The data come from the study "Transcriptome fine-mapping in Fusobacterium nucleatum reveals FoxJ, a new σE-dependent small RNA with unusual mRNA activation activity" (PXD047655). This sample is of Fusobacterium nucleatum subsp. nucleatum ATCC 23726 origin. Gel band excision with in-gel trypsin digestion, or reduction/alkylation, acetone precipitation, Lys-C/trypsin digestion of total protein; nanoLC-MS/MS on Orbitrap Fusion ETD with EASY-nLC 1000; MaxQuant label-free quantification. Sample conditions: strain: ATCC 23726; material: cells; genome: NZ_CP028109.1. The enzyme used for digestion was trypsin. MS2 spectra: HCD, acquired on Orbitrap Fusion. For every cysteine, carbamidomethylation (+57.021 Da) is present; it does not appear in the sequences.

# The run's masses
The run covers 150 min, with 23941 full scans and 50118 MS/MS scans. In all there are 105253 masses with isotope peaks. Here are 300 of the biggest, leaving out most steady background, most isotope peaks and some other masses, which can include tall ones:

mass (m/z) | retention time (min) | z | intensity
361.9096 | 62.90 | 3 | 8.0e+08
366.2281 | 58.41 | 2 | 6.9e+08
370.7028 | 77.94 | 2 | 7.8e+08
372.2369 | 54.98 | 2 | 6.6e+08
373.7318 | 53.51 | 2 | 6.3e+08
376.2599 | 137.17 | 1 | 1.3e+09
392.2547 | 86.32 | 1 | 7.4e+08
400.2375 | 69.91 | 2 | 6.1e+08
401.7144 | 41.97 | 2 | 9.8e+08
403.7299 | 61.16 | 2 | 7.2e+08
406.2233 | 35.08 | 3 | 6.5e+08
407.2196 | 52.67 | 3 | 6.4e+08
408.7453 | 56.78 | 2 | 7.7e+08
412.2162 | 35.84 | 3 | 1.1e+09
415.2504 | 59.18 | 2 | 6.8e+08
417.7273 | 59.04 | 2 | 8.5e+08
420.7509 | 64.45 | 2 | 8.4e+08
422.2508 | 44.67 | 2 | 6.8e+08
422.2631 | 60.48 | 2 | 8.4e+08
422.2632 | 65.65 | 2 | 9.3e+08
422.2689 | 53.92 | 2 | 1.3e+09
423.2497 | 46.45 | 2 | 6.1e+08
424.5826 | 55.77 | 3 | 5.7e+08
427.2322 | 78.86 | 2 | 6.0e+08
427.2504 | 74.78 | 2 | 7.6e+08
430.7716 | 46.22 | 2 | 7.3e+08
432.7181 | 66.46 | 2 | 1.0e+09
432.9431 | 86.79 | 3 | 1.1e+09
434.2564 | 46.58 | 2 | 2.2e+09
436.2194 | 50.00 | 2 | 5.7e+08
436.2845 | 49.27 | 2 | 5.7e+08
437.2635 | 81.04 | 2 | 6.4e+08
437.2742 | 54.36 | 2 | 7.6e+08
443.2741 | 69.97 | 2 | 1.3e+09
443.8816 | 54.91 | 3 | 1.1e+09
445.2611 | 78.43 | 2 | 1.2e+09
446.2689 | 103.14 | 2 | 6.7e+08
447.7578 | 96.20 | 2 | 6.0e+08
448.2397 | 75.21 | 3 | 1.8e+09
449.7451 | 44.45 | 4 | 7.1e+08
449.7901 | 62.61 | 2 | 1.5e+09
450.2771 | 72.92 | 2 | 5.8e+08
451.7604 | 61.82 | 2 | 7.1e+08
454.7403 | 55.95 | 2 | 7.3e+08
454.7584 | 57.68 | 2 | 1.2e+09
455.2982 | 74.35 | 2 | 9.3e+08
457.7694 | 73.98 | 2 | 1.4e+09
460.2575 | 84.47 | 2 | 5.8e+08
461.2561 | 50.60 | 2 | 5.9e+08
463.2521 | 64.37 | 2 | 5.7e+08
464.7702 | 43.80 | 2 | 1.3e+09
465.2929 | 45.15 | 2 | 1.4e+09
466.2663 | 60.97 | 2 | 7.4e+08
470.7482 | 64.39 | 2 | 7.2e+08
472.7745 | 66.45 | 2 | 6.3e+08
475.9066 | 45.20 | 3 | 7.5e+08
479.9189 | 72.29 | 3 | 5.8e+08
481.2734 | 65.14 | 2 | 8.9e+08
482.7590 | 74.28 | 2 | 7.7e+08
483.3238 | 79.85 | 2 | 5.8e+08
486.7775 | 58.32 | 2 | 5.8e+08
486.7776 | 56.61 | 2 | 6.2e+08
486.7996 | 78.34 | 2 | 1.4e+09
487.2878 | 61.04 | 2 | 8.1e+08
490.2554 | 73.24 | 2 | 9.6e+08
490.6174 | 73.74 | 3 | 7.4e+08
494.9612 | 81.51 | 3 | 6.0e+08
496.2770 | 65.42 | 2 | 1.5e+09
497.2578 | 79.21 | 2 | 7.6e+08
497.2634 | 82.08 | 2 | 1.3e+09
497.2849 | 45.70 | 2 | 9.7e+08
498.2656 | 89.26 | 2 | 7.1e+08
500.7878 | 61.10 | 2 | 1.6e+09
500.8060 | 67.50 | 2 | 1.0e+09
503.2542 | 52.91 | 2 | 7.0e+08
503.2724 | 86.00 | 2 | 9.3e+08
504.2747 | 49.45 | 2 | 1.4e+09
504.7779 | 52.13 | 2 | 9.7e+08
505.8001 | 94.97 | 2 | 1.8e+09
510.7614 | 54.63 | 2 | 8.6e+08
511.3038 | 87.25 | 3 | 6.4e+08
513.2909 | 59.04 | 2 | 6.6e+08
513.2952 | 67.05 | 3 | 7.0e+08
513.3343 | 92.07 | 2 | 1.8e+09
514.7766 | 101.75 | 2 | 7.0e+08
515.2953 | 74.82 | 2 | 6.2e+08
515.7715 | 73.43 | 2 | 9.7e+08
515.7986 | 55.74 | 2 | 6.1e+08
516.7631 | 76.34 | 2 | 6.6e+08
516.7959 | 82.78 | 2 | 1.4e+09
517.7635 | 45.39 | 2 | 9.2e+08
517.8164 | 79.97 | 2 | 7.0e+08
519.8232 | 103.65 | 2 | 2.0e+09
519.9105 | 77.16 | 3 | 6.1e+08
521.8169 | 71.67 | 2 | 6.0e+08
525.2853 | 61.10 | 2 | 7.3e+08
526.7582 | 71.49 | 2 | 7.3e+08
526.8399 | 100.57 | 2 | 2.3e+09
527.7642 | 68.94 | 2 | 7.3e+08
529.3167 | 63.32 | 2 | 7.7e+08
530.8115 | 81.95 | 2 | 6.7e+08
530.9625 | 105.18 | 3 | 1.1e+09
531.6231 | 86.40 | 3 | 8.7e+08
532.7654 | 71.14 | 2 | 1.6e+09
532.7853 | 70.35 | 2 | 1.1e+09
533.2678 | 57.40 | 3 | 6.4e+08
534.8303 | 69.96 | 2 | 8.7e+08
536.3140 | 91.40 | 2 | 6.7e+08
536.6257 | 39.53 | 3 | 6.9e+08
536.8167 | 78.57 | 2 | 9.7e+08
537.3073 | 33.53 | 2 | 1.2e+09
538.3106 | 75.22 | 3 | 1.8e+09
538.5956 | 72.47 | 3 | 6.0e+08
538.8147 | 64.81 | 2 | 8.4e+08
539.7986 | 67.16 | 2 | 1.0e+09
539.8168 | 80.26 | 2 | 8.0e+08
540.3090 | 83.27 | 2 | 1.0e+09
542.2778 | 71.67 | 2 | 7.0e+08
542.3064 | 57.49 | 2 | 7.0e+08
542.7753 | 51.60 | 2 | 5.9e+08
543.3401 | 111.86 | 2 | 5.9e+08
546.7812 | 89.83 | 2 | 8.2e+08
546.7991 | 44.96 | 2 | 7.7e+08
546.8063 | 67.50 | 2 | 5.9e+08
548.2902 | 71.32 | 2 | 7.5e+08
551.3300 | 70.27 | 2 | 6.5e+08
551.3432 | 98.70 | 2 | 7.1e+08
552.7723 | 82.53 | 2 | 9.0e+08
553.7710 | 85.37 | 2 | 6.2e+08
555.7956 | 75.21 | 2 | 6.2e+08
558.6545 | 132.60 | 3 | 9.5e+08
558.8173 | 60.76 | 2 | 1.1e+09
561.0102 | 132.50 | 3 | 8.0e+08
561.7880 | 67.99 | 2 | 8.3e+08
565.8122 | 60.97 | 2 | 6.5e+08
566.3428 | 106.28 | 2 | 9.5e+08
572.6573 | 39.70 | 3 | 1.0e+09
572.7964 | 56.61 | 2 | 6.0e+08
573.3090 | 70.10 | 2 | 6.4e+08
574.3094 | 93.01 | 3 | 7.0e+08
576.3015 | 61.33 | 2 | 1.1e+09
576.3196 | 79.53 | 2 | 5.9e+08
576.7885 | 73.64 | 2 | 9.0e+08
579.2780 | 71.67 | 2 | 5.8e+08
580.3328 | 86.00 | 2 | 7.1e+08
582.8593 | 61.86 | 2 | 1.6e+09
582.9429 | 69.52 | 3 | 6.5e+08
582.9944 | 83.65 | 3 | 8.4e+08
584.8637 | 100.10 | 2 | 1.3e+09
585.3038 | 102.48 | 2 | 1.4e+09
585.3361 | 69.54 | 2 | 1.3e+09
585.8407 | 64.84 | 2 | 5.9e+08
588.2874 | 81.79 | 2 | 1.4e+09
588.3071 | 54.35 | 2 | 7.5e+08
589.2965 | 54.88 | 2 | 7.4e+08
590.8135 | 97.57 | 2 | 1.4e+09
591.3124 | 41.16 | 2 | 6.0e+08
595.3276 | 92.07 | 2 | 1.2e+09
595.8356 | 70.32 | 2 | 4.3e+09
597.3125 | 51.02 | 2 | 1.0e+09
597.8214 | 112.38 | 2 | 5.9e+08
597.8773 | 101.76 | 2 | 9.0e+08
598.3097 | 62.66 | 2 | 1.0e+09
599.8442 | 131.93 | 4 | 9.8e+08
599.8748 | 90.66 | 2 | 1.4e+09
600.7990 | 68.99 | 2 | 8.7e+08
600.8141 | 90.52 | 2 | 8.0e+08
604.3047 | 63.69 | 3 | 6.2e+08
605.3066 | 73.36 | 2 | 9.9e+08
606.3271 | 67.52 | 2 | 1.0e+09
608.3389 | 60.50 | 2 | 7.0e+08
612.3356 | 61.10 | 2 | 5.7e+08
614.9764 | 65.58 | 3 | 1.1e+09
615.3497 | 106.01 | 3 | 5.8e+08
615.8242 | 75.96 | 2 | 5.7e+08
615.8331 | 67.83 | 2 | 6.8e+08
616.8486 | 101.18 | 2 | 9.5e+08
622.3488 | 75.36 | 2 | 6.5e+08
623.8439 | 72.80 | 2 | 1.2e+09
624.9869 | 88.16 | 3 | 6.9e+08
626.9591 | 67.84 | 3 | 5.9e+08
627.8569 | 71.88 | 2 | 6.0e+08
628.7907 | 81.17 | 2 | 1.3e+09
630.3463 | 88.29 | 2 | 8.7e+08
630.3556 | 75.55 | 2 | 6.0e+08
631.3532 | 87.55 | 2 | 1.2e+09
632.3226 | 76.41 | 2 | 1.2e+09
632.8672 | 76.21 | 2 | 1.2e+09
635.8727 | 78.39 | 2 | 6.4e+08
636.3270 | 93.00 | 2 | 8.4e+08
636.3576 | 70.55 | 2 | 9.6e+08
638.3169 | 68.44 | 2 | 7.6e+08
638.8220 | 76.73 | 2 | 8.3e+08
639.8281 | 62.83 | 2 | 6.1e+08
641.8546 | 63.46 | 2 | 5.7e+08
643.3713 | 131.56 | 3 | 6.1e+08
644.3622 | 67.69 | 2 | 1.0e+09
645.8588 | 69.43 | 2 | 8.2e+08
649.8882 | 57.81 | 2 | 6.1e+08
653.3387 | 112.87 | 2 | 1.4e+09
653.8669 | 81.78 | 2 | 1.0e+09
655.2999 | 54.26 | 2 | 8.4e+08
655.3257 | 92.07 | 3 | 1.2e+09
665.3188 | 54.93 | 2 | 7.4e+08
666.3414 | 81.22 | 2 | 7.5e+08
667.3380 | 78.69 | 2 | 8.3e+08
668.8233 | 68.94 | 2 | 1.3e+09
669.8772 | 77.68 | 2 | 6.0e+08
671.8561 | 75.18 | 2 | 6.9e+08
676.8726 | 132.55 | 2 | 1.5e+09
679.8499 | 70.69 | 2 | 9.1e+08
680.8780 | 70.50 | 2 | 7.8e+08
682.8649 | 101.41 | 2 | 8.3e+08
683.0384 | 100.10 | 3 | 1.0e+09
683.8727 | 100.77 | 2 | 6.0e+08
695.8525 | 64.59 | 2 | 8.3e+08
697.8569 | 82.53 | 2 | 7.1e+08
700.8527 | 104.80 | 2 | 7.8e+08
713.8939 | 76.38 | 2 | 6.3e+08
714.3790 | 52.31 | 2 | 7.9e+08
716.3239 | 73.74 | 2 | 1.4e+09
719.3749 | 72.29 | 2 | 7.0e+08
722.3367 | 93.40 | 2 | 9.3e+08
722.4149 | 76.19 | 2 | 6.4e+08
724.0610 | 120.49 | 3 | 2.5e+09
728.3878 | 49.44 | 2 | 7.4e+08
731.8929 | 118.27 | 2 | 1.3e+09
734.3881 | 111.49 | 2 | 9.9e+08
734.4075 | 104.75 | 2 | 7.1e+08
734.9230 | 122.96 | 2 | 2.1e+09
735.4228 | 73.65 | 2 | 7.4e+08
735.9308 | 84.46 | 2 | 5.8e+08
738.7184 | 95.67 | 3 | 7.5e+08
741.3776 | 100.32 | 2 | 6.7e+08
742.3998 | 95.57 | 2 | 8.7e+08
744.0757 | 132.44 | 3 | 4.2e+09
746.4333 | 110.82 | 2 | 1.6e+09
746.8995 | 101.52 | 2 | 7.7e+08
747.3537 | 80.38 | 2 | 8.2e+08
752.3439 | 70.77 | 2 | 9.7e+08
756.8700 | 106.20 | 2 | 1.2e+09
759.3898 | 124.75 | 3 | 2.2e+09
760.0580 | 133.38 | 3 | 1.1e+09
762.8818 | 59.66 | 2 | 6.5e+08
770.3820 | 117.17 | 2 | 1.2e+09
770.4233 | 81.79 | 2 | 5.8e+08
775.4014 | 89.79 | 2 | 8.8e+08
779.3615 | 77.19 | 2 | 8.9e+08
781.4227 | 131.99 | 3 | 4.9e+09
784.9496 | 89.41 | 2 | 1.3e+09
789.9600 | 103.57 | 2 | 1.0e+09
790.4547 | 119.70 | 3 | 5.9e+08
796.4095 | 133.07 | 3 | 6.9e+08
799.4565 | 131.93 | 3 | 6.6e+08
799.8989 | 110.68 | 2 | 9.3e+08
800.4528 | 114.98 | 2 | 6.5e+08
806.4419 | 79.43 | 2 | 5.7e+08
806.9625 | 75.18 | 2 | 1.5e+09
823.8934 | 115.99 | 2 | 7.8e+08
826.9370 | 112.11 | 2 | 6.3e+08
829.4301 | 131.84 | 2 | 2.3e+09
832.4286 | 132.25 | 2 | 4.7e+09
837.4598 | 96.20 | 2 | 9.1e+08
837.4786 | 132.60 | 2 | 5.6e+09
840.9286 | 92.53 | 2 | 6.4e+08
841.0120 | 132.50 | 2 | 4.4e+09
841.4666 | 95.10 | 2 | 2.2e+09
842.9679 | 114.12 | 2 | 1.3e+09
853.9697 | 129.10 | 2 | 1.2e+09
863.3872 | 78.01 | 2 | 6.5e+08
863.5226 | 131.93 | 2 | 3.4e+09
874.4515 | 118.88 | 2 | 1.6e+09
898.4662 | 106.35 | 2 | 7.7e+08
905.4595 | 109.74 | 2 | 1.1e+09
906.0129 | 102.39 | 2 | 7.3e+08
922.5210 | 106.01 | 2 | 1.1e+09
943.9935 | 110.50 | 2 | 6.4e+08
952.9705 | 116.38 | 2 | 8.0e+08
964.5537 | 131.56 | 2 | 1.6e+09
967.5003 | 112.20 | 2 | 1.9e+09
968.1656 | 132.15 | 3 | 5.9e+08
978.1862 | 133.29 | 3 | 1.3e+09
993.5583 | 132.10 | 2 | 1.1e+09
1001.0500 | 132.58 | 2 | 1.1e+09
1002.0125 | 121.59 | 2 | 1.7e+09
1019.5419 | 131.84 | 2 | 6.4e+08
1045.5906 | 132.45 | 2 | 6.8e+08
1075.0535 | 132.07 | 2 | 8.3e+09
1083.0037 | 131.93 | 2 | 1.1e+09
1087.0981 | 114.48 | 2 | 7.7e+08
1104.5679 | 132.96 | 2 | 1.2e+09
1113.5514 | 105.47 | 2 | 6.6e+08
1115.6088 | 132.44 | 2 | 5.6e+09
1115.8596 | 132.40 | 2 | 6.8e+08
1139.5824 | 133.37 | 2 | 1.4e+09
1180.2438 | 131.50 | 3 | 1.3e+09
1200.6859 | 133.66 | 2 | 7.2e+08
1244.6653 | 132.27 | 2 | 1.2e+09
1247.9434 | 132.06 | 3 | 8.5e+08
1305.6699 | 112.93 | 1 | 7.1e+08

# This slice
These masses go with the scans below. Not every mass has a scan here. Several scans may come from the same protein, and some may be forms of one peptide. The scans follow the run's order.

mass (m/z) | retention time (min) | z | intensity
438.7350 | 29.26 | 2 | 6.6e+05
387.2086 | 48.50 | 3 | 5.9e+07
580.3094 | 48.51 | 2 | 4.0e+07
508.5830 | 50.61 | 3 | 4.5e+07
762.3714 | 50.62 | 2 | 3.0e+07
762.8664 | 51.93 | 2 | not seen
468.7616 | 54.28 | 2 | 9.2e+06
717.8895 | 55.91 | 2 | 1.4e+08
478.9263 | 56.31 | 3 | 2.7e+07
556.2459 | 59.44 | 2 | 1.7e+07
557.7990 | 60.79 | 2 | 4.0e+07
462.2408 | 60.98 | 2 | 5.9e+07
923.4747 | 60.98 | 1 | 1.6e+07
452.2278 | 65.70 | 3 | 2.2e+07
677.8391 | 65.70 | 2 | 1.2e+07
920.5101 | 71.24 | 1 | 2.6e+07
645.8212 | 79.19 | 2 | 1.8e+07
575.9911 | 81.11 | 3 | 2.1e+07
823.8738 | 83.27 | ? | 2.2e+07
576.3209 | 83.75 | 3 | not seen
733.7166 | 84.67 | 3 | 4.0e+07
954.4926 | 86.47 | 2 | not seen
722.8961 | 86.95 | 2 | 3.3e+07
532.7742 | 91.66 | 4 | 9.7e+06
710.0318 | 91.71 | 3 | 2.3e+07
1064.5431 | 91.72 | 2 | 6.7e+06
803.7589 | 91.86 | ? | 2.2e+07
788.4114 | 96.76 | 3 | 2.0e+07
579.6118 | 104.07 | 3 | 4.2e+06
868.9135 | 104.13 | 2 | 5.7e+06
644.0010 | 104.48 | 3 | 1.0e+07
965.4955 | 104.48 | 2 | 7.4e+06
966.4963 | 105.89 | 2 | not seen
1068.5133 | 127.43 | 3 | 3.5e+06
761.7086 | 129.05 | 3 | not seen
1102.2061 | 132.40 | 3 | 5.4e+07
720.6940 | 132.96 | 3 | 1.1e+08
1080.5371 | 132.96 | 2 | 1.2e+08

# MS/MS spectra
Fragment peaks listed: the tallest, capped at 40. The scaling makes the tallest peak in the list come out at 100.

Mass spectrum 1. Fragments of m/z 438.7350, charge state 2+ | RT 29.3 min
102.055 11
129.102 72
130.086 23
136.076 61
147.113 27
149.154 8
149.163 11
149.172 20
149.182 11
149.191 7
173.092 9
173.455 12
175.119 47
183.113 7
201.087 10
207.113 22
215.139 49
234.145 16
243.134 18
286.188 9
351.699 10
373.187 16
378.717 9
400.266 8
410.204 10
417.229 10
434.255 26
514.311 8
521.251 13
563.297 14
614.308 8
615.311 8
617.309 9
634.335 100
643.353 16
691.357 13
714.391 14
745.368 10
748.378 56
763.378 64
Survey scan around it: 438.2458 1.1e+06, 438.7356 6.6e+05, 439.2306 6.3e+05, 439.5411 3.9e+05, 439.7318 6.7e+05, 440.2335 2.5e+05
Peak assignments:
- y1, 175.119
- y3, 434.255
- y4, 563.297
- y5, 634.335
- y6, 763.378
- b2, 243.134
- y2-NH3, 286.188
- y3-NH3, 417.229
- y5-NH3, 617.309
- y6-H2O, 745.368
- y6-H2O++, 373.187
- a2, 215.139
- int. EA-CO, 173.092
- int. EA, 201.087
- imm E, 102.055
Potential peptides:
#1 IEAEMKR (99%)
Protein: Threonine--tRNA ligase (thrS, Q8RFS6)

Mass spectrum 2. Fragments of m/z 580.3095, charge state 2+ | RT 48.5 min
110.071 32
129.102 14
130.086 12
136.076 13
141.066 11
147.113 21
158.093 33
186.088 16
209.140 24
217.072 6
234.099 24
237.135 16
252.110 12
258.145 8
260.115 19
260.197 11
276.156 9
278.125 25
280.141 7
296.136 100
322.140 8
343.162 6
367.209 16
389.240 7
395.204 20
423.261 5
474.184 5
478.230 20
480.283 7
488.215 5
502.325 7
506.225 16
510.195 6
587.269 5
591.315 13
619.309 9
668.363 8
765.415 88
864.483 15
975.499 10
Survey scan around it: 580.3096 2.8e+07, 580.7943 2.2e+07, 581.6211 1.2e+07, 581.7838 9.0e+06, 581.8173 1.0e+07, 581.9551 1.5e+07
Peak assignments:
- y1, 147.113
- y2, 260.197
- y3, 423.261
- y4, 480.283
- y6, 668.363
- y7, 765.415
- y8, 864.483
- b3, 296.136
- b4, 395.204
- y1-H2O, 129.102
- y1-NH3, 130.086
- b2-H2O, 141.066
- b3-H2O, 278.125
- a4, 367.209
- int. HV-CO, 209.140
- int. HV, 237.135
- int. TGY, 322.140
- int. PSTG, 343.162
- int. PSTGY, 506.225
- int. PSTGYL, 619.309
- imm H, 110.071
- imm Y, 136.076
Potential peptides:
#1 GTHVPSTGYLK (99%)
Protein: Threonine--tRNA ligase (thrS, Q8RFS6)

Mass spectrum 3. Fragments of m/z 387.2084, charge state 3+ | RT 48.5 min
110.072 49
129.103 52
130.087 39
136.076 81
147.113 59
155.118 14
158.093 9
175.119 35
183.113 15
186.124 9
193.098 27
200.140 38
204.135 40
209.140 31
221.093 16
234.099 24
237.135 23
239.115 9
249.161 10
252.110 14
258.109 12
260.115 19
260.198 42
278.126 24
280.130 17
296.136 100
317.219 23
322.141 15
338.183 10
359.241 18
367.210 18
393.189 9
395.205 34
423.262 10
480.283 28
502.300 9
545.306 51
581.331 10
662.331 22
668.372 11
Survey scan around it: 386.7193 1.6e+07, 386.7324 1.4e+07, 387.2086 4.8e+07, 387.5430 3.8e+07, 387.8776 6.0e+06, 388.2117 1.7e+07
Same neutral mass as scan 2, at another charge and at about the same time. The peaks in common include that scan's b3, b4, y1, y2, y3 and y4.
Peak assignments:
- y1, 147.113
- y2, 260.198
- y3, 423.262
- y4, 480.283
- y5, 581.331
- b3, 296.136
- b4, 395.205
- y1-H2O, 129.103
- y1-NH3, 130.087
- b3-H2O, 278.126
- b7-H2O, 662.331
- a4, 367.210
- int. GY-CO, 193.098
- int. HV-CO, 209.140
- int. GY, 221.093
- int. HV, 237.135
- int. TH, 239.115
- int. TGY, 322.141
- int. THV, 338.183
- imm H, 110.072
- imm Y, 136.076
Potential peptides:
#1 GTHVPSTGYLK (99%)
Protein: Threonine--tRNA ligase (thrS, Q8RFS6)

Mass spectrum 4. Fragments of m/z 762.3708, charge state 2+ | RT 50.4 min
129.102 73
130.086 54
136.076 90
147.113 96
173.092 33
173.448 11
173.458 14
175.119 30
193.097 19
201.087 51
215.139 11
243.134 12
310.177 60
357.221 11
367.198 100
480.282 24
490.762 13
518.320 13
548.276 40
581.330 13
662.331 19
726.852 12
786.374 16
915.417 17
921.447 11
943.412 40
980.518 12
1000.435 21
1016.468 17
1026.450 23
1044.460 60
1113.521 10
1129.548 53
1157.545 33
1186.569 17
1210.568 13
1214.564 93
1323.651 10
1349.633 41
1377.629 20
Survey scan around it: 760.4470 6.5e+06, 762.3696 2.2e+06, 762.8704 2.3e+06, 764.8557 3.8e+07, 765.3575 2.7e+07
Peak assignments:
- y1, 147.113
- y2, 310.177
- y3, 367.198
- y4, 480.282
- y5, 581.330
- y8, 980.518
- y8++, 490.762
- y9++, 548.276
- y10, 1210.568
- y11, 1323.651
- y11++, 662.331
- y12++, 726.852
- b2, 201.087
- b8, 943.412
- b9, 1044.460
- b10, 1157.545
- b11, 1214.564
- b12, 1377.629
- y1-H2O, 129.102
- y1-NH3, 130.086
- b9-H2O, 1026.450
- a2, 173.092
- a8, 915.417
- a9, 1016.468
- a10, 1129.548
- a11, 1186.569
- a12, 1349.633
- int. TI, 215.139
- int. EL, 243.134
- imm Y, 136.076
Potential peptides:
#1 AELDDRNETIGYK (99%)
Protein: Threonine--tRNA ligase (thrS, Q8RFS6)

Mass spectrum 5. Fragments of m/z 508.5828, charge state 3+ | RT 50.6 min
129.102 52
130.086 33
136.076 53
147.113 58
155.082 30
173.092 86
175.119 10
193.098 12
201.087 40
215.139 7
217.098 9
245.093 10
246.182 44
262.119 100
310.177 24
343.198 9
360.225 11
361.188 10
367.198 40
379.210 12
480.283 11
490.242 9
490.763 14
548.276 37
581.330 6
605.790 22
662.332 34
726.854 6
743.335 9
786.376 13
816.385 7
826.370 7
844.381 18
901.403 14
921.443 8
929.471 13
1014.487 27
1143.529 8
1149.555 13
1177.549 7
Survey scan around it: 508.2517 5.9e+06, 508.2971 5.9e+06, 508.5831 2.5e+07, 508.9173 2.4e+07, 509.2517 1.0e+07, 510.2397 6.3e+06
Same neutral mass as scan 4, in a different charge state and at about the same time. The peaks in common include scan 4's y2, y3, y4, y5, y8++, y9++, y11++ and y12++.
Peak assignments:
- y1, 147.113
- y2, 310.177
- y3, 367.198
- y4, 480.283
- y5, 581.330
- y8++, 490.763
- y9++, 548.276
- y10++, 605.790
- y11++, 662.332
- y12++, 726.854
- b2, 201.087
- y1-H2O, 129.102
- y1-NH3, 130.086
- a2, 173.092
- int. TI, 215.139
- imm Y, 136.076
Potential peptides:
#1 AELDDRNETIGYK (99%)
Protein: Threonine--tRNA ligase (thrS, Q8RFS6)

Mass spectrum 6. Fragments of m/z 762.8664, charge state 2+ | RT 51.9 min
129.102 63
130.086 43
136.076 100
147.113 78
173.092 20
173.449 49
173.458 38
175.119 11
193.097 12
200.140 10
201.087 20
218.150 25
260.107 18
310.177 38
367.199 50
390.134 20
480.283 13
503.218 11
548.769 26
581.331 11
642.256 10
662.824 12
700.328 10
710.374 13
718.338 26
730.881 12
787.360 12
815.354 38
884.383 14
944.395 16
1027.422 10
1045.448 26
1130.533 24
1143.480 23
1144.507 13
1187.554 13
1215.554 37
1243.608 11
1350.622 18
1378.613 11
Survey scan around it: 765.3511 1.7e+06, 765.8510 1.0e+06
Compared with scan 4, this peptide measures about 0.99 Da heavier. Recurring here: scan 4's b2, y1, y2, y3, y4 and y5. Moved by the same mass, divided by the ion's charge: scan 4's b8 to 944.395, b9 to 1045.448, b11 to 1215.554, b12 to 1378.613, y9++ to 548.769.
Peak assignments:
- y1, 147.113
- y2, 310.177
- y3, 367.199
- y4, 480.283
- y5, 581.331
- y6, 710.374
- y9++, 548.769
- y11++, 662.824
- b2, 201.087
- b6, 700.328
- b7, 815.354
- b8, 944.395
- b9, 1045.448
- b11, 1215.554
- b12, 1378.613
- y1-H2O, 129.102
- y1-NH3, 130.086
- y12-H2O++, 718.338
- a2, 173.092
- a7, 787.360
- a11, 1187.554
- a12, 1350.622
- imm Y, 136.076
Potential peptides:
#1 AELDDRN(+0.98)ETIGYK (90%)
#2 AELDRDN(+0.98)ETIGYK (10%)
These differ by one swap of neighbours.
Protein: Threonine--tRNA ligase (thrS, Q8RFS6)

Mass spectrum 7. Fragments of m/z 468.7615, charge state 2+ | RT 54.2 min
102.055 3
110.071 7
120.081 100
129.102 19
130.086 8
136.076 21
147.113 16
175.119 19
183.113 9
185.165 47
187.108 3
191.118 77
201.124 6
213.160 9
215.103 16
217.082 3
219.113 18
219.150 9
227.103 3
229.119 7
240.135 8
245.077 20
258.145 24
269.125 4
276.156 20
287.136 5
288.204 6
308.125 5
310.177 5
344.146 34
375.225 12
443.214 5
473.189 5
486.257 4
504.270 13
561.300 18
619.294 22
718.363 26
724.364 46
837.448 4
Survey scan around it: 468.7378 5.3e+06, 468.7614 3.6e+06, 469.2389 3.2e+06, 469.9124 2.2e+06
Peak assignments:
- y1, 175.119
- y5, 561.300
- y6, 724.364
- y7, 837.448
- b2, 213.160
- y2-NH3, 287.136
- a2, 185.165
- int. GSI-H2O, 240.135
- int. GSI, 258.145
- int. YGS, 308.125
- imm E, 102.055
- imm Y, 136.076
Potential peptides:
#1 VIYGSIER (99%)
Protein: Threonine--tRNA ligase (thrS, Q8RFS6)

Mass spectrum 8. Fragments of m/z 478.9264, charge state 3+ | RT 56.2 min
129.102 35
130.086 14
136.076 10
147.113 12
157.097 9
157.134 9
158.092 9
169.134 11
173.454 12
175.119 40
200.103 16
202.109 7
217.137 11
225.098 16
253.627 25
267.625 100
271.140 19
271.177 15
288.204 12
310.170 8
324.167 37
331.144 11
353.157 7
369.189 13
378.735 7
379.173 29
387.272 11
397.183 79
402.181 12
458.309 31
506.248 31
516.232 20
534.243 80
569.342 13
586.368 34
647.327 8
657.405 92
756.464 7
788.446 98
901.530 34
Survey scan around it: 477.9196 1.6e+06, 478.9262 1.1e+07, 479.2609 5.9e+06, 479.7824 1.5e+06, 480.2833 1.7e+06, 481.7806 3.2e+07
Peak assignments:
- y1, 175.119
- y2, 288.204
- y3, 387.272
- y4, 458.309
- y5, 586.368
- y6, 657.405
- y7, 788.446
- y8, 901.530
- b2, 225.098
- b4, 397.183
- b5, 534.243
- b5++, 267.625
- b6, 647.327
- b6++, 324.167
- y1-NH3, 158.092
- y2-NH3, 271.177
- y5-NH3, 569.342
- b4-H2O, 379.173
- b5-H2O, 516.232
- a4, 369.189
- a5, 506.248
- int. AQ, 200.103
- int. AQA, 271.140
- int. MAQ, 331.144
- int. MAQA, 402.181
Potential peptides:
#1 HSTAHLMAQAVLR (99%)
Protein: Threonine--tRNA ligase (thrS, Q8RFS6)

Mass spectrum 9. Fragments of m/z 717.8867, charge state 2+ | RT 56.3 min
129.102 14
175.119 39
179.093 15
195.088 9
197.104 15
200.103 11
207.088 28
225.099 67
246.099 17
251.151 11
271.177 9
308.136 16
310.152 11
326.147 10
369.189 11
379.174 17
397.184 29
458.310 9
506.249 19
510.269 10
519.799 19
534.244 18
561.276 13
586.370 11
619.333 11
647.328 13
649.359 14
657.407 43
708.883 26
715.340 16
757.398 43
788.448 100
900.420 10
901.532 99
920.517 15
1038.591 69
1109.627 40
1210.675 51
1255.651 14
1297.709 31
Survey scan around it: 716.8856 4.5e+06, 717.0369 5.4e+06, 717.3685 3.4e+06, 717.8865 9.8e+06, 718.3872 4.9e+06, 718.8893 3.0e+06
Same neutral mass as scan 8, at another charge and at about the same time. The peaks in common include that scan's b5, b6, y1, y4, y5, y6, y7 and y8.
Peak assignments:
- y1, 175.119
- y4, 458.310
- y5, 586.370
- y6, 657.407
- y7, 788.448
- y8, 901.532
- y9, 1038.591
- y9++, 519.799
- y10, 1109.627
- y11, 1210.675
- y12, 1297.709
- y12++, 649.359
- b2, 225.099
- b3, 326.147
- b4, 397.184
- b5, 534.244
- b6, 647.328
- y2-NH3, 271.177
- b2-H2O, 207.088
- b3-H2O, 308.136
- b4-H2O, 379.174
- a2, 197.104
- a4, 369.189
- a5, 506.249
- a6, 619.333
- precursor-H2O++, 708.883
- int. AQ, 200.103
- int. HL, 251.151
- int. TAH, 310.152
Potential peptides:
#1 HSTAHLMAQAVLR (99%)
Protein: Threonine--tRNA ligase (thrS, Q8RFS6)

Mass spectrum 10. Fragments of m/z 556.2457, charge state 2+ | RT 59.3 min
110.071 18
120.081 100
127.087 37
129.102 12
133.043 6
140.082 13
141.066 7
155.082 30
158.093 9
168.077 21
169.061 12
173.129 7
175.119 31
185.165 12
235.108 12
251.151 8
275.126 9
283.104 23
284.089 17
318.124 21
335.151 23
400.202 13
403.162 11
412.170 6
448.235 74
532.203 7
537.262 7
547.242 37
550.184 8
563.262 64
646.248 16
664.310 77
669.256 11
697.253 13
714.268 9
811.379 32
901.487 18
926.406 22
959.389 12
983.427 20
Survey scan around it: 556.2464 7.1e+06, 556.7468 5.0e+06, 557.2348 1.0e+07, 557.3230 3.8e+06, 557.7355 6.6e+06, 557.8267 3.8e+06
Peak assignments:
- y1, 175.119
- y2, 335.151
- y3, 448.235
- y4, 563.262
- y5, 664.310
- y6, 811.379
- y7, 926.406
- y8, 983.427
- y2-NH3, 318.124
- b2-H2O, 168.077
- b2-NH3, 169.061
- b3-H2O, 283.104
- b3-NH3, 284.089
- b5-NH3, 532.203
- b6-H2O, 646.248
- a2, 158.093
- precursor-H2O++, 547.242
- imm F, 120.081
- imm C(cam), 133.043
Potential peptides:
#1 QGDFTDLCR (99%)
Protein: Threonine--tRNA ligase (thrS, Q8RFS6)

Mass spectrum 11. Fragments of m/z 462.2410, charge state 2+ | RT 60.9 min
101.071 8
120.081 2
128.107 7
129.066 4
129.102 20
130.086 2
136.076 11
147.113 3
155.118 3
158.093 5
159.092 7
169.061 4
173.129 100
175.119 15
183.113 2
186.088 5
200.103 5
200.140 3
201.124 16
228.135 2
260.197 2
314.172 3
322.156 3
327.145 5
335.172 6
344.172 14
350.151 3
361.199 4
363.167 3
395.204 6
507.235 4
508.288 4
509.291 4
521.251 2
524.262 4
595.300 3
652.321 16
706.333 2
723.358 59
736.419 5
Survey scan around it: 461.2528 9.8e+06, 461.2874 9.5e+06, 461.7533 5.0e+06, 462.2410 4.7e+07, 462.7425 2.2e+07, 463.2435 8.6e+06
Peak assignments:
- y1, 175.119
- y2, 361.199
- y3, 524.262
- y4, 595.300
- y5, 652.321
- y6, 723.358
- b2, 201.124
- y1-NH3, 158.093
- y2-NH3, 344.172
- y3-NH3, 507.235
- y6-NH3, 706.333
- b2-H2O, 183.113
- a2, 173.129
- int. AG-CO, 101.071
- int. AG, 129.066
- int. AGA, 200.103
- int. VAG, 228.135
- int. YW-CO, 322.156
- int. YW, 350.151
- int. AGAY, 363.167
- imm Y, 136.076
- imm W, 159.092
Potential peptides:
#1 TVAGAYWR (99%)
Protein: Threonine--tRNA ligase (thrS, Q8RFS6)

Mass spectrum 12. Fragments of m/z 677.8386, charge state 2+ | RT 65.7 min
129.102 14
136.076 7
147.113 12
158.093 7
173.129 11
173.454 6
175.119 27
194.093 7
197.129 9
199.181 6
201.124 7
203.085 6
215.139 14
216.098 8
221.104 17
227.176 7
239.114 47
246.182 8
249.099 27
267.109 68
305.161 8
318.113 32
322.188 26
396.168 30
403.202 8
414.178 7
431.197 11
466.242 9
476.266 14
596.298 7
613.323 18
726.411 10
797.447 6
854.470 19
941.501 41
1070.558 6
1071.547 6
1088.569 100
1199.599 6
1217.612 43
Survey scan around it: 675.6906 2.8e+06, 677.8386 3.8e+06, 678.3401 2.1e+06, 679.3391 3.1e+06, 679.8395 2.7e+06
Peak assignments:
- y1, 175.119
- y4, 476.266
- y5, 613.323
- y6, 726.411
- y7, 797.447
- y8, 854.470
- y9, 941.501
- y10, 1088.569
- y11, 1217.612
- b2, 267.109
- b3, 414.178
- y1-NH3, 158.093
- y5-NH3, 596.298
- y10-H2O, 1070.558
- y10-NH3, 1071.547
- y11-H2O, 1199.599
- b2-H2O, 249.099
- b3-H2O, 396.168
- a2, 239.114
- int. SGA, 216.098
- int. ALH, 322.188
Potential peptides:
#1 HEFSGALHGLMR (99%)
Protein: Threonine--tRNA ligase (thrS, Q8RFS6)

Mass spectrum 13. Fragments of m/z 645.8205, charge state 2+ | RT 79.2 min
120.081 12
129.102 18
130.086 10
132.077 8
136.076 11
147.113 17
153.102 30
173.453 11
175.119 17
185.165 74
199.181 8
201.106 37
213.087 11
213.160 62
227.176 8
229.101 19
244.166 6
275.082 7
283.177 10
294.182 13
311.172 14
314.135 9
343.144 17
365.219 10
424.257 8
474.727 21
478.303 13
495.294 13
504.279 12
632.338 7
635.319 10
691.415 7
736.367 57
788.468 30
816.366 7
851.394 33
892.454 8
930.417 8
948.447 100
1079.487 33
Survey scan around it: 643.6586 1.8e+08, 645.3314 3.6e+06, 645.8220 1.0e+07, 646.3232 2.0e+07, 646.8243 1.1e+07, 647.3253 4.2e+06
Peak assignments:
- y1, 147.113
- y2, 294.182
- y3, 365.219
- y4, 478.303
- y7, 691.415
- y8, 788.468
- b2, 229.101
- b3, 343.144
- y1-H2O, 129.102
- y1-NH3, 130.086
- a2, 201.106
- int. PGGV, 311.172
- int. PGGVL, 424.257
- int. PGGVLA, 495.294
- imm F, 120.081
Potential peptides:
#1 PMNCPGGVLAFK (99%)
Protein: Threonine--tRNA ligase (thrS, Q8RFS6)

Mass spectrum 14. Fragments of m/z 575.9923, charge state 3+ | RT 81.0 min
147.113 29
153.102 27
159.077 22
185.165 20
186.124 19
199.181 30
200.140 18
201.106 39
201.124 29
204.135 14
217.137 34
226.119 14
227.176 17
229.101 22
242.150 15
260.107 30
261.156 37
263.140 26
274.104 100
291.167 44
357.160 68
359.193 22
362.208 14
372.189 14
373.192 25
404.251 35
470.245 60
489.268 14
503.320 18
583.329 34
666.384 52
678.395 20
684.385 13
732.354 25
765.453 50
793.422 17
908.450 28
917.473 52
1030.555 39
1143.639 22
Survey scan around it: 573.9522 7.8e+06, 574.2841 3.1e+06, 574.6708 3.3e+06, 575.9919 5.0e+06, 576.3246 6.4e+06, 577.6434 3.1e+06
Peak assignments:
- y1, 147.113
- y2, 261.156
- y4, 489.268
- y6, 732.354
- y8, 917.473
- y9, 1030.555
- y10, 1143.639
- b4, 470.245
- b5, 583.329
- y3-H2O, 372.189
- y12-NH3++, 684.385
- int. PMQ, 357.160
- int. MQL, 373.192
Potential peptides:
#1 IPMQLIIGKNEVENK (99%)
Protein: Threonine--tRNA ligase (thrS, Q8RFS6)

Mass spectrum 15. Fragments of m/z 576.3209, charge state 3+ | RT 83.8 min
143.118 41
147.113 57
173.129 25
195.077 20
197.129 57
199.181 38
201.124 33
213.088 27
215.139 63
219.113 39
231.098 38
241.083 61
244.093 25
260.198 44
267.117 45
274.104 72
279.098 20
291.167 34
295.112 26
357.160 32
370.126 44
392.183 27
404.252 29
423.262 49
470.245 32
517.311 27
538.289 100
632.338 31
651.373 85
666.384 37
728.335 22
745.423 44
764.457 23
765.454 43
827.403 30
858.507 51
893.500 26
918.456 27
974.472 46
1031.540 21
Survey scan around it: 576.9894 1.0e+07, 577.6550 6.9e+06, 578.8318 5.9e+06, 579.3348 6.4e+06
Peak assignments:
- y1, 147.113
- y8, 918.456
- y9, 1031.540
- b4, 470.245
Potential peptides:
#1 IPMQLIIGKNEVEN(+0.98)K (30%)
#2 IPMQLIIGKN(+0.98)EVENK (10%)
The doubt is over which residue is modified.
Protein: Threonine--tRNA ligase (thrS, Q8RFS6), if the peptide is right

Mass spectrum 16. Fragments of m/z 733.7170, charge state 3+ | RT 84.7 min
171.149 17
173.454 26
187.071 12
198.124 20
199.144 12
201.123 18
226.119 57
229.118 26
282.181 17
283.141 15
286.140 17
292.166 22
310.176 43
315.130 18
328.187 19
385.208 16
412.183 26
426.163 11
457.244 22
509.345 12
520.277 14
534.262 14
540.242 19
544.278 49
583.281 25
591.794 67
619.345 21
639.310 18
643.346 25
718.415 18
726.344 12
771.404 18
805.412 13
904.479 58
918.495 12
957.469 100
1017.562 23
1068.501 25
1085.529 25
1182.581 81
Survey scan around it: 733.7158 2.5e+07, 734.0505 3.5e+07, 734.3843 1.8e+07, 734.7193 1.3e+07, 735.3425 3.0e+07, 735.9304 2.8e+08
Peak assignments:
- y2, 310.176
- y3, 457.244
- y4, 544.278
- y5, 643.346
- y6, 771.404
- y8, 957.469
- y9, 1085.529
- y10, 1182.581
- y10++, 591.794
- b2, 292.166
- b4, 520.277
- b5, 619.345
- b6, 718.415
- b8, 904.479
- b9, 1017.562
- y9-NH3, 1068.501
- y9-H2O++, 534.262
- y10-NH3++, 583.281
- int. VV-CO, 171.149
- int. EG, 187.071
- int. PQ-CO, 198.124
- int. VV, 199.144
- int. VE-CO, 201.123
- int. PQ, 226.119
- int. VE, 229.118
- int. PQG, 283.141
- int. VEG, 286.140
- int. QGE, 315.130
- int. VEV, 328.187
- int. VVEG, 385.208
- int. PQGE, 412.183
- int. PQGEQ, 540.242
- int. PQGEQV, 639.310
Potential peptides:
#1 YKVEVVEGIPQGEQVSFYK (99%)
Protein: Threonine--tRNA ligase (thrS, Q8RFS6)

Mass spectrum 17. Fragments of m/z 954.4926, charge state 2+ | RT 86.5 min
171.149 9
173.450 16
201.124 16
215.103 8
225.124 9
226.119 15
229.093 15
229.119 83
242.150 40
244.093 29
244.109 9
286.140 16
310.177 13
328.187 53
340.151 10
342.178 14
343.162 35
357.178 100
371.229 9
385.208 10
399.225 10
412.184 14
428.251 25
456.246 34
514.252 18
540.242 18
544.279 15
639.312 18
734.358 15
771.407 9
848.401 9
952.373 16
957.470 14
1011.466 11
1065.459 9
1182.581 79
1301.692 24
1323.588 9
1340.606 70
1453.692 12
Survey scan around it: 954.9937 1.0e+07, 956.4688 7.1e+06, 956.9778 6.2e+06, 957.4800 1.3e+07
Against scan 16, this peptide measures about 291.16 Da lighter. Recurring here: scan 16's y2, y4, y6, y8 and y10. Shifted by that mass: that scan's b4 to 229.119 (b2 here), b5 to 328.187 (b3 here).
Peak assignments:
- y2, 310.177
- y4, 544.279
- y6, 771.407
- y8, 957.470
- y10, 1182.581
- b2, 229.119
- b3, 328.187
- a2, 201.124
- int. VEG, 286.140
- int. VVEG, 385.208
- int. VEGI, 399.225
- int. PQGE, 412.184
- int. PQGEQ, 540.242
- int. PQGEQV, 639.312
Potential peptides:
#1 VEVVEGIPQGEQVSFYK (90%)
Protein: Threonine--tRNA ligase (thrS, Q8RFS6)
Probable co-eluting peptide: IQDVLPTMYNSEEIEK [z=2] - b2 242.150, b3 357.178, b4 456.246, y6 734.358, y7 848.401, y8 1011.466, y11 1340.606, y12 1453.692

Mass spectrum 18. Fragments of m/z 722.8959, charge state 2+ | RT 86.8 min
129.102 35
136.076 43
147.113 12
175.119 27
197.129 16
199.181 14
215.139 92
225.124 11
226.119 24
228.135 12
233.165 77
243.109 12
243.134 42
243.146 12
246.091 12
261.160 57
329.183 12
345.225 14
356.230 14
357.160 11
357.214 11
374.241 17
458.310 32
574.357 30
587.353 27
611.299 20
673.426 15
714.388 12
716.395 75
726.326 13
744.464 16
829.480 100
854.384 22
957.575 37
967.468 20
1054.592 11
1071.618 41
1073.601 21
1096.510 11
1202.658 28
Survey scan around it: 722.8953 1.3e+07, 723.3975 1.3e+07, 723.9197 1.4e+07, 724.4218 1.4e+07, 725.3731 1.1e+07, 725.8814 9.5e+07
Peak assignments:
- y1, 175.119
- y3, 345.225
- y4, 458.310
- y5, 587.353
- y6, 716.395
- y7, 829.480
- y8, 957.575
- y9, 1071.618
- y10, 1202.658
- b2, 243.134
- y9-NH3, 1054.592
- b2-H2O, 225.124
- a2, 215.139
- precursor-NH3++, 714.388
- int. NK, 243.146
- int. MN, 246.091
- int. NKL, 356.230
Potential peptides:
#1 EIMNKLEELGIR (99%)
Protein: Threonine--tRNA ligase (thrS, Q8RFS6)

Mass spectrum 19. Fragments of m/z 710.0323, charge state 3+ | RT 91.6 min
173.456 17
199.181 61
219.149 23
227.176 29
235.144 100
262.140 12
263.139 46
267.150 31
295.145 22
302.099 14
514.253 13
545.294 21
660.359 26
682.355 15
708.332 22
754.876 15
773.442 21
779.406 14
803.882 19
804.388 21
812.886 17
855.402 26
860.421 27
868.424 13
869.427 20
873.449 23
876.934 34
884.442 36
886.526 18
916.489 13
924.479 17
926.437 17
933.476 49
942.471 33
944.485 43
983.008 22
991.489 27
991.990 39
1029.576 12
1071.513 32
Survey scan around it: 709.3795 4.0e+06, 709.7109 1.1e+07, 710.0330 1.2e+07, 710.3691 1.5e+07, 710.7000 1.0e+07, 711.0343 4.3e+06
Peak assignments:
- y2, 262.140
- y6, 779.406
- y7, 942.471
- y8, 1071.513
- y14++, 876.934
- y15++, 933.476
- y16++, 983.008
- b2, 263.139
- b7, 873.449
- b8, 944.485
- b14++, 884.442
- b16++, 991.489
- y14-NH3++, 868.424
- a2, 235.144
- a8, 916.489
- int. PRDEAI, 682.355
- b16++ isotope, 991.990
Potential peptides:
#1 YVLPRDEAIEYFRDVDK (99%)
Protein: Threonine--tRNA ligase (thrS, Q8RFS6)

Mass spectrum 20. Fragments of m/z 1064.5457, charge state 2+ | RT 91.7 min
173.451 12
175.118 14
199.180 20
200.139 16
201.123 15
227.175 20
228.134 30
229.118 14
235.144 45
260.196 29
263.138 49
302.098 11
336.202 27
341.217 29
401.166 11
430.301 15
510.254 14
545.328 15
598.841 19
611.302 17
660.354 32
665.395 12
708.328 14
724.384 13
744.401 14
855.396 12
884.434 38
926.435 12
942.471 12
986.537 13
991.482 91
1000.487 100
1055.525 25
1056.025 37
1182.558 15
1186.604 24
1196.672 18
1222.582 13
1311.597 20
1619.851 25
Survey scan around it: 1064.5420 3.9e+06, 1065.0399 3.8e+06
Same neutral mass as scan 19, at another charge and at about the same time. Shared peaks include that scan's b2, b14++, b16++ and y7.
Peak assignments:
- y7, 942.471
- b2, 263.138
- b6, 744.401
- b10, 1186.604
- b14++, 884.434
- b16++, 991.482
- a2, 235.144
- precursor-H2O++, 1055.525
- precursor-NH3++, 1056.025
Potential peptides:
#1 YVLPRDEAIEYFRDVDK (90%)
Protein: Threonine--tRNA ligase (thrS, Q8RFS6)

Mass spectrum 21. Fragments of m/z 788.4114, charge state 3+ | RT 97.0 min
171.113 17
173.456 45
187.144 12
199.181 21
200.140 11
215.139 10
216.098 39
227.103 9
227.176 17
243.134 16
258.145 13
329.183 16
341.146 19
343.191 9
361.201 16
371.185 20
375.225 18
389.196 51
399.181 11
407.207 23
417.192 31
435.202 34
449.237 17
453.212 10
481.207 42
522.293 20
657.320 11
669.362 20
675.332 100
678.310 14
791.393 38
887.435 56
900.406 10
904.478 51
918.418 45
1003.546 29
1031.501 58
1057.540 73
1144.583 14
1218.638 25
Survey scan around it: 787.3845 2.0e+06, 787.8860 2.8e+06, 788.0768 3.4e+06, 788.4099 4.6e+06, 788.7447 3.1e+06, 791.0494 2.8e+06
Peak assignments: nothing assigned
Potential peptides: no peptide assigned
Part of the spectrum fits: AKYEGELLVSQIIENPENTSK [z=3] - b2 200.140, y4 449.237, y6 675.332, b6 678.310, b7 791.393, b8 904.478, y8 918.418, b9 1003.546, y9 1031.501, y10 1144.583, b11 1218.638

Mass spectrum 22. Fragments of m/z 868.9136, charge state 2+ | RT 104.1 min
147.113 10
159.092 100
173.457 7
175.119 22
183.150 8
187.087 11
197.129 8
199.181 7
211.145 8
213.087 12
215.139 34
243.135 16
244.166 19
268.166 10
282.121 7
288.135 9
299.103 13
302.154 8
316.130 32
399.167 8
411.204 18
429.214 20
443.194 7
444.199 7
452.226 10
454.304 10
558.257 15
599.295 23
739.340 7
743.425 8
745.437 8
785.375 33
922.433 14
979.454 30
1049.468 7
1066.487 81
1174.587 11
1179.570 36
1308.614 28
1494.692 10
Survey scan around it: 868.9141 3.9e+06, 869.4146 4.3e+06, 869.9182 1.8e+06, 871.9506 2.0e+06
Peak assignments:
- y1, 175.119
- y3, 452.226
- y4, 599.295
- y5, 785.375
- y6, 922.433
- y7, 979.454
- y8, 1066.487
- y9, 1179.570
- y10, 1308.614
- y11, 1494.692
- b2, 243.135
- b3, 429.214
- b4, 558.257
- y8-NH3, 1049.468
- y11-NH3++, 739.340
- b3-H2O, 411.204
- a2, 215.139
- int. SGH, 282.121
- int. WE-CO, 288.135
- int. WE, 316.130
- imm W, 159.092
Potential peptides:
#1 ELWEISGHWFNYR (99%)
Protein: Threonine--tRNA ligase (thrS, Q8RFS6)

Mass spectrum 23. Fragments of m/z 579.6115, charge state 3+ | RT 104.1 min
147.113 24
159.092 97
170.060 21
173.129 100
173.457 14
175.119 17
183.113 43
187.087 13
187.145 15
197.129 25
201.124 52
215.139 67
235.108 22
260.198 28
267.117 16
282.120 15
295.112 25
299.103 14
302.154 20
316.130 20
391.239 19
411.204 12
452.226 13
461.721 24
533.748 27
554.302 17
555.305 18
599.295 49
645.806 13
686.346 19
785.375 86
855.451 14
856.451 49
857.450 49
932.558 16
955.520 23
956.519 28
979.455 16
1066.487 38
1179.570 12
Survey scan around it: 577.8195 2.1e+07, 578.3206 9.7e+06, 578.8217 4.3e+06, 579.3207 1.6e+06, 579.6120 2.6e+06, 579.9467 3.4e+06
The same neutral mass as scan 22, in a different charge state and at about the same time. Recurring here: that scan's y1, y3, y4, y5, y7, y8 and y9.
Peak assignments:
- y1, 175.119
- y3, 452.226
- y4, 599.295
- y5, 785.375
- y6++, 461.721
- y7, 979.455
- y8, 1066.487
- y8++, 533.748
- y9, 1179.570
- y10-H2O++, 645.806
- b3-H2O, 411.204
- a2, 215.139
- int. SGH, 282.120
- imm W, 159.092
Potential peptides:
#1 ELWEISGHWFNYR (99%)
Protein: Threonine--tRNA ligase (thrS, Q8RFS6)

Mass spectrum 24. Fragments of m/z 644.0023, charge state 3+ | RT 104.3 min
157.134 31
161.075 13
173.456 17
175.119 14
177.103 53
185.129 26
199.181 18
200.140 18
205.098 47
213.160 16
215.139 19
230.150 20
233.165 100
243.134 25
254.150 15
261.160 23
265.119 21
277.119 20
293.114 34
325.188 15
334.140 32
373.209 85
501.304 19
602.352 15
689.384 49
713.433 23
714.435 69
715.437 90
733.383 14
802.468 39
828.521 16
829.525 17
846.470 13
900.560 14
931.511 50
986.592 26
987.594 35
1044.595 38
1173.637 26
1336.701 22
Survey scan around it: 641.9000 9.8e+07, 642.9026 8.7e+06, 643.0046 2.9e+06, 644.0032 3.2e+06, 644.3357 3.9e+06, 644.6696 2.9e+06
Peak assignments:
- y3, 373.209
- y4, 501.304
- y5, 602.352
- y6, 689.384
- y7, 802.468
- y8, 931.511
- y9, 1044.595
- y10, 1173.637
- y11, 1336.701
- y12++, 733.383
- b2, 261.160
- a2, 233.165
- int. GFE, 334.140
Potential peptides:
#1 LFGFEYEIELSTKPEK (99%)
Protein: Threonine--tRNA ligase (thrS, Q8RFS6)

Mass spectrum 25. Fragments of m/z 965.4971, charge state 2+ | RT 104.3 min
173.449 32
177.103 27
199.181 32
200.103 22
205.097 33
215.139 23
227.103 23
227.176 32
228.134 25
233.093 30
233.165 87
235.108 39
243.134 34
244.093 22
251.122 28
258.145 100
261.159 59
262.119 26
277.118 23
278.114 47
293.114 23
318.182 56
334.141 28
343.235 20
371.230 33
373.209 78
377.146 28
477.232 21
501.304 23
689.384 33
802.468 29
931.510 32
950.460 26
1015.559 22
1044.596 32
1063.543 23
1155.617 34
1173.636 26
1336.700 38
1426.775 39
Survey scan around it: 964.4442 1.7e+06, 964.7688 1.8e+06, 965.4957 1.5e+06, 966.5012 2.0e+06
Same neutral mass as scan 24, at another charge and at about the same time. Shared peaks include scan 24's y3, y4, y6, y7, y8, y9, y10 and y11.
Peak assignments:
- y3, 373.209
- y4, 501.304
- y6, 689.384
- y7, 802.468
- y8, 931.510
- y9, 1044.596
- y10, 1173.636
- y11, 1336.700
- b2, 261.159
- b3, 318.182
- y2-H2O, 258.145
- y10-H2O, 1155.617
- a2, 233.165
- int. FG-CO, 177.103
- int. FG, 205.097
- int. EI-CO, 215.139
- int. PE, 227.103
- int. EI, 243.134
- int. FE, 277.118
- int. EY, 293.114
- int. GFE, 334.141
Potential peptides:
#1 LFGFEYEIELSTKPEK (99%)
Protein: Threonine--tRNA ligase (thrS, Q8RFS6)

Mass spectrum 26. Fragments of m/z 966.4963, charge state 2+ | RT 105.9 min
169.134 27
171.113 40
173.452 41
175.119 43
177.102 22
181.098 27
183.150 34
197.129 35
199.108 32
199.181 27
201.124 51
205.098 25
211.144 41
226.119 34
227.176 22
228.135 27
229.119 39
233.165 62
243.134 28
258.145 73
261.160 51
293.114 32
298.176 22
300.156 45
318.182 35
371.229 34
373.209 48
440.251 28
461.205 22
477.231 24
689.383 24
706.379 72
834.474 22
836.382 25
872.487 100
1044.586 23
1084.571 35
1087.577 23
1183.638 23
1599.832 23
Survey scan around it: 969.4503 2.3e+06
Peak assignments:
- y3, 373.209
- y6, 689.383
- y9, 1044.586
- b2, 261.160
- b3, 318.182
- y2-H2O, 258.145
- a2, 233.165
Potential peptides:
#1 LFGFEYEIELSTKPEK as its M+2 isotope (70%)
Protein: Threonine--tRNA ligase (thrS, Q8RFS6), if the peptide is right

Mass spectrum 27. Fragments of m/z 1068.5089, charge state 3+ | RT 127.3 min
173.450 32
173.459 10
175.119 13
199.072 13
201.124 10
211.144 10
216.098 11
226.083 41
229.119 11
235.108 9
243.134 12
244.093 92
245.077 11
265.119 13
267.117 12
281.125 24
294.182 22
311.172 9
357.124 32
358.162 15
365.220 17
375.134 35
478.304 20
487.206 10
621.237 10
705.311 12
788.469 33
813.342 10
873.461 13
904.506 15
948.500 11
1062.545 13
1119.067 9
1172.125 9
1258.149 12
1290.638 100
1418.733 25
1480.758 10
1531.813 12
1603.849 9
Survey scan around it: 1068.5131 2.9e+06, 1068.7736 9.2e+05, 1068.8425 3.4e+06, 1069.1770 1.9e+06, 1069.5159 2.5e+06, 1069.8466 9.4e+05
Relative to scan 13, this peptide measures about 1912.88 Da heavier. Shared peaks include that scan's y2, y3, y4 and y8.
Peak assignments:
- y2, 294.182
- y3, 365.220
- y4, 478.304
- y8, 788.469
- y9, 948.500
- y10, 1062.545
- y12, 1290.638
- y13, 1418.733
- y14, 1531.813
- b2, 244.093
- b3, 375.134
- b2-H2O, 226.083
- b3-H2O, 357.124
- b5-H2O, 621.237
- a2, 216.098
- int. ID-CO, 201.124
- int. ID, 229.119
- int. EI, 243.134
- int. DE, 245.077
- int. YT, 265.119
- int. PGGV, 311.172
- int. EID, 358.162
- int. EIDE, 487.206
Potential peptides:
#1 ENMYTSEIDELEFAIKPMNCPGGVLAFK (90%)
Protein: Threonine--tRNA ligase (thrS, Q8RFS6)

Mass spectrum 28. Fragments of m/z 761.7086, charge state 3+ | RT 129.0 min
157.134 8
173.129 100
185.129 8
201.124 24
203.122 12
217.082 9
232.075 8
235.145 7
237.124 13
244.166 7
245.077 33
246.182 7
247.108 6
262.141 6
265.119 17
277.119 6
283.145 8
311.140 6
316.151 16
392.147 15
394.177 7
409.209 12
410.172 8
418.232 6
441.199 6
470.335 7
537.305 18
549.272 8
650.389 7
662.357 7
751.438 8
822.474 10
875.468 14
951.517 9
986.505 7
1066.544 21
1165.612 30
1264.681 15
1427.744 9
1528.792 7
Peak assignments:
- y2, 262.141
- y3, 409.209
- y4, 537.305
- y5, 650.389
- y6, 751.438
- y7, 822.474
- y8, 951.517
- y9, 1066.544
- y10, 1165.612
- y11, 1264.681
- y12, 1427.744
- y13, 1528.792
- b2, 201.124
- b3, 316.151
- a2, 173.129
- int. DE-CO, 217.082
- int. YT-CO, 237.124
- int. DE, 245.077
- int. YT-H2O, 247.108
- int. YT, 265.119
- int. EF, 277.119
- int. FY-CO, 283.145
- int. FY, 311.140
- int. DEF, 392.147
Potential peptides:
#1 SLDEFYTYVVDEATIKFDK (99%)
Protein: a variant or close relative of Threonine--tRNA ligase (thrS, Q8RFS6)

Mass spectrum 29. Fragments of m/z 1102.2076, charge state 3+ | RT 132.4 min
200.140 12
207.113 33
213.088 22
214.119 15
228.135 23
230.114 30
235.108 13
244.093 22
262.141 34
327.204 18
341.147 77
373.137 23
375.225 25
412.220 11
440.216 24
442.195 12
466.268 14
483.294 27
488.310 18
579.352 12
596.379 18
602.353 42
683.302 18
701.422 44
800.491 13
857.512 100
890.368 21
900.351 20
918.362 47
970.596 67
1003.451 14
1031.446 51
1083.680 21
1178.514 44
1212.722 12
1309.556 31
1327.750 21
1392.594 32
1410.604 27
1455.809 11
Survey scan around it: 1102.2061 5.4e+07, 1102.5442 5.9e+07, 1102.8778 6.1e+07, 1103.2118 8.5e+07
Peak assignments:
- y2, 262.141
- y3, 375.225
- y4, 488.310
- y5, 602.353
- y6, 701.422
- y7, 800.491
- y8, 857.512
- y9, 970.596
- y10, 1083.680
- y11, 1212.722
- y12, 1327.750
- y13, 1455.809
- b2, 235.108
- b8, 918.362
- b9, 1031.446
- b10, 1178.514
- b11, 1309.556
- b12, 1410.604
- b8-H2O, 900.351
- b12-H2O, 1392.594
- a2, 207.113
- a8, 890.368
- a9, 1003.451
- int. QV-CO, 200.140
- int. PD, 213.088
- int. VN, 214.119
- int. QV, 228.135
- int. TQ, 230.114
- int. QD, 244.093
- int. VNL, 327.204
- int. PDQ, 341.147
- int. QDE, 373.137
- int. PDQV, 440.216
- int. TPDQ, 442.195
- int. PDQVQD, 683.302
Potential peptides:
#1 SFTQDDSHIFMTPDQVQDEIIGVVNLIDK (99%)
Protein: Threonine--tRNA ligase (thrS, Q8RFS6)

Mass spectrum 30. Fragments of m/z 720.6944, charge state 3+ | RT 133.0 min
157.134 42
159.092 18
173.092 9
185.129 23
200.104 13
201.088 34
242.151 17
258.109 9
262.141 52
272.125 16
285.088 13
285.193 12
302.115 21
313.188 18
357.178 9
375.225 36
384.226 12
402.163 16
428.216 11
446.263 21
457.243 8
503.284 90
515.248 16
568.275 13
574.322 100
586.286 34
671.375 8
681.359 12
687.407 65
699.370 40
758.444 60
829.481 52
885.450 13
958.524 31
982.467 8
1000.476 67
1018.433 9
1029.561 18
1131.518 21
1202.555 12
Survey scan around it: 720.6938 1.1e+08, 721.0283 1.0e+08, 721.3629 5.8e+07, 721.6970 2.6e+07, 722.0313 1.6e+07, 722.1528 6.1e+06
Peak assignments:
- y2, 262.141
- y3, 375.225
- y4, 446.263
- y5, 503.284
- y6, 574.322
- y7, 687.407
- y8, 758.444
- y9, 829.481
- y10, 958.524
- y11, 1029.561
- b2, 185.129
- b3, 242.151
- b5, 457.243
- b6, 586.286
- b7, 699.370
- b8, 885.450
- b9, 1000.476
- b10, 1131.518
- b11, 1202.555
- b6-H2O, 568.275
- b7-H2O, 681.359
- b9-H2O, 982.467
- a2, 157.134
- a7, 671.375
- int. AE-CO, 173.092
- int. AGA, 200.104
- int. AE, 201.088
- int. QE, 258.109
- int. AEA, 272.125
- int. WD, 302.115
- int. ALAG, 313.188
- int. GALD, 357.178
- int. GSQE, 402.163
- imm W, 159.092
Potential peptides:
#1 AIGSQEIWDMAEAALAGALDK (99%)
Protein: Threonine--tRNA ligase (thrS, Q8RFS6)

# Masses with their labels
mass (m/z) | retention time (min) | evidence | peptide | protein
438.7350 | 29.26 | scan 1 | IEAEMKR | thrS
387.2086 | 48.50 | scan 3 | GTHVPSTGYLK | thrS
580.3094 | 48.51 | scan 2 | GTHVPSTGYLK | thrS
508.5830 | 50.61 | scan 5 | AELDDRNETIGYK | thrS
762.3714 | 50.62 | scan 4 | AELDDRNETIGYK | thrS
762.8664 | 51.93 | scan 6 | AELDDRN(+0.98)ETIGYK | thrS
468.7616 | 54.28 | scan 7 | VIYGSIER | thrS
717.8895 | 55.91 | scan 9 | HSTAHLMAQAVLR | thrS
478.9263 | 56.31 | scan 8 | HSTAHLMAQAVLR | thrS
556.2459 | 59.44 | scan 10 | QGDFTDLCR | thrS
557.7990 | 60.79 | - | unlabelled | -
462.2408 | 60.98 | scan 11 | TVAGAYWR | thrS
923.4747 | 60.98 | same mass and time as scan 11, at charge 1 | TVAGAYWR | thrS
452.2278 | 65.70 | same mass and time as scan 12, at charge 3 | HEFSGALHGLMR | thrS
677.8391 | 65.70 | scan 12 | HEFSGALHGLMR | thrS
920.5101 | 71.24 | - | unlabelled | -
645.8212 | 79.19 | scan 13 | PMNCPGGVLAFK | thrS
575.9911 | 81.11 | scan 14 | IPMQLIIGKNEVENK | thrS
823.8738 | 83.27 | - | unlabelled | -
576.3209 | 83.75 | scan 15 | IPMQLIIGKNEVEN(+0.98)K (only a guess) | thrS, if the peptide is right
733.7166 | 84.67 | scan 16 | YKVEVVEGIPQGEQVSFYK | thrS
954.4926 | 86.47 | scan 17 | VEVVEGIPQGEQVSFYK | thrS
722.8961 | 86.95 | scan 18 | EIMNKLEELGIR | thrS
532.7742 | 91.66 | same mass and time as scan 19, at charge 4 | YVLPRDEAIEYFRDVDK | thrS
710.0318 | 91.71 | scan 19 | YVLPRDEAIEYFRDVDK | thrS
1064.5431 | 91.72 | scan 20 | YVLPRDEAIEYFRDVDK | thrS
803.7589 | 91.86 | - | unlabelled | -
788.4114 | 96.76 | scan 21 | unlabelled | -
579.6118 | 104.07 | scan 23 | ELWEISGHWFNYR | thrS
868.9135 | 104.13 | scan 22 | ELWEISGHWFNYR | thrS
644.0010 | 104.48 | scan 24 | LFGFEYEIELSTKPEK | thrS
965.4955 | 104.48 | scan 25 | LFGFEYEIELSTKPEK | thrS
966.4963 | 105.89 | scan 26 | LFGFEYEIELSTKPEK as its M+2 isotope (uncertain) | thrS, if the peptide is right
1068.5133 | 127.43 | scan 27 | ENMYTSEIDELEFAIKPMNCPGGVLAFK | thrS
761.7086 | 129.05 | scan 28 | SLDEFYTYVVDEATIKFDK | a variant or close relative of thrS
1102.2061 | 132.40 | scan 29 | SFTQDDSHIFMTPDQVQDEIIGVVNLIDK | thrS
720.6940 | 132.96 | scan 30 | AIGSQEIWDMAEAALAGALDK | thrS
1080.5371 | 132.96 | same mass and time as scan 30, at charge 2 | AIGSQEIWDMAEAALAGALDK | thrS

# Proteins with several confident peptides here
- Scans 1, 2, 3, 4, 5, 6, 7, 8, 9, 10, 11, 12, 13, 14, 16, 17, 18, 19, 20, 22, 23, 24, 25, 27, 28, 29 and 30: 20 peptides of Threonine--tRNA ligase (thrS, Q8RFS6) or of its close relatives. Scans 15 and 26 may belong here too.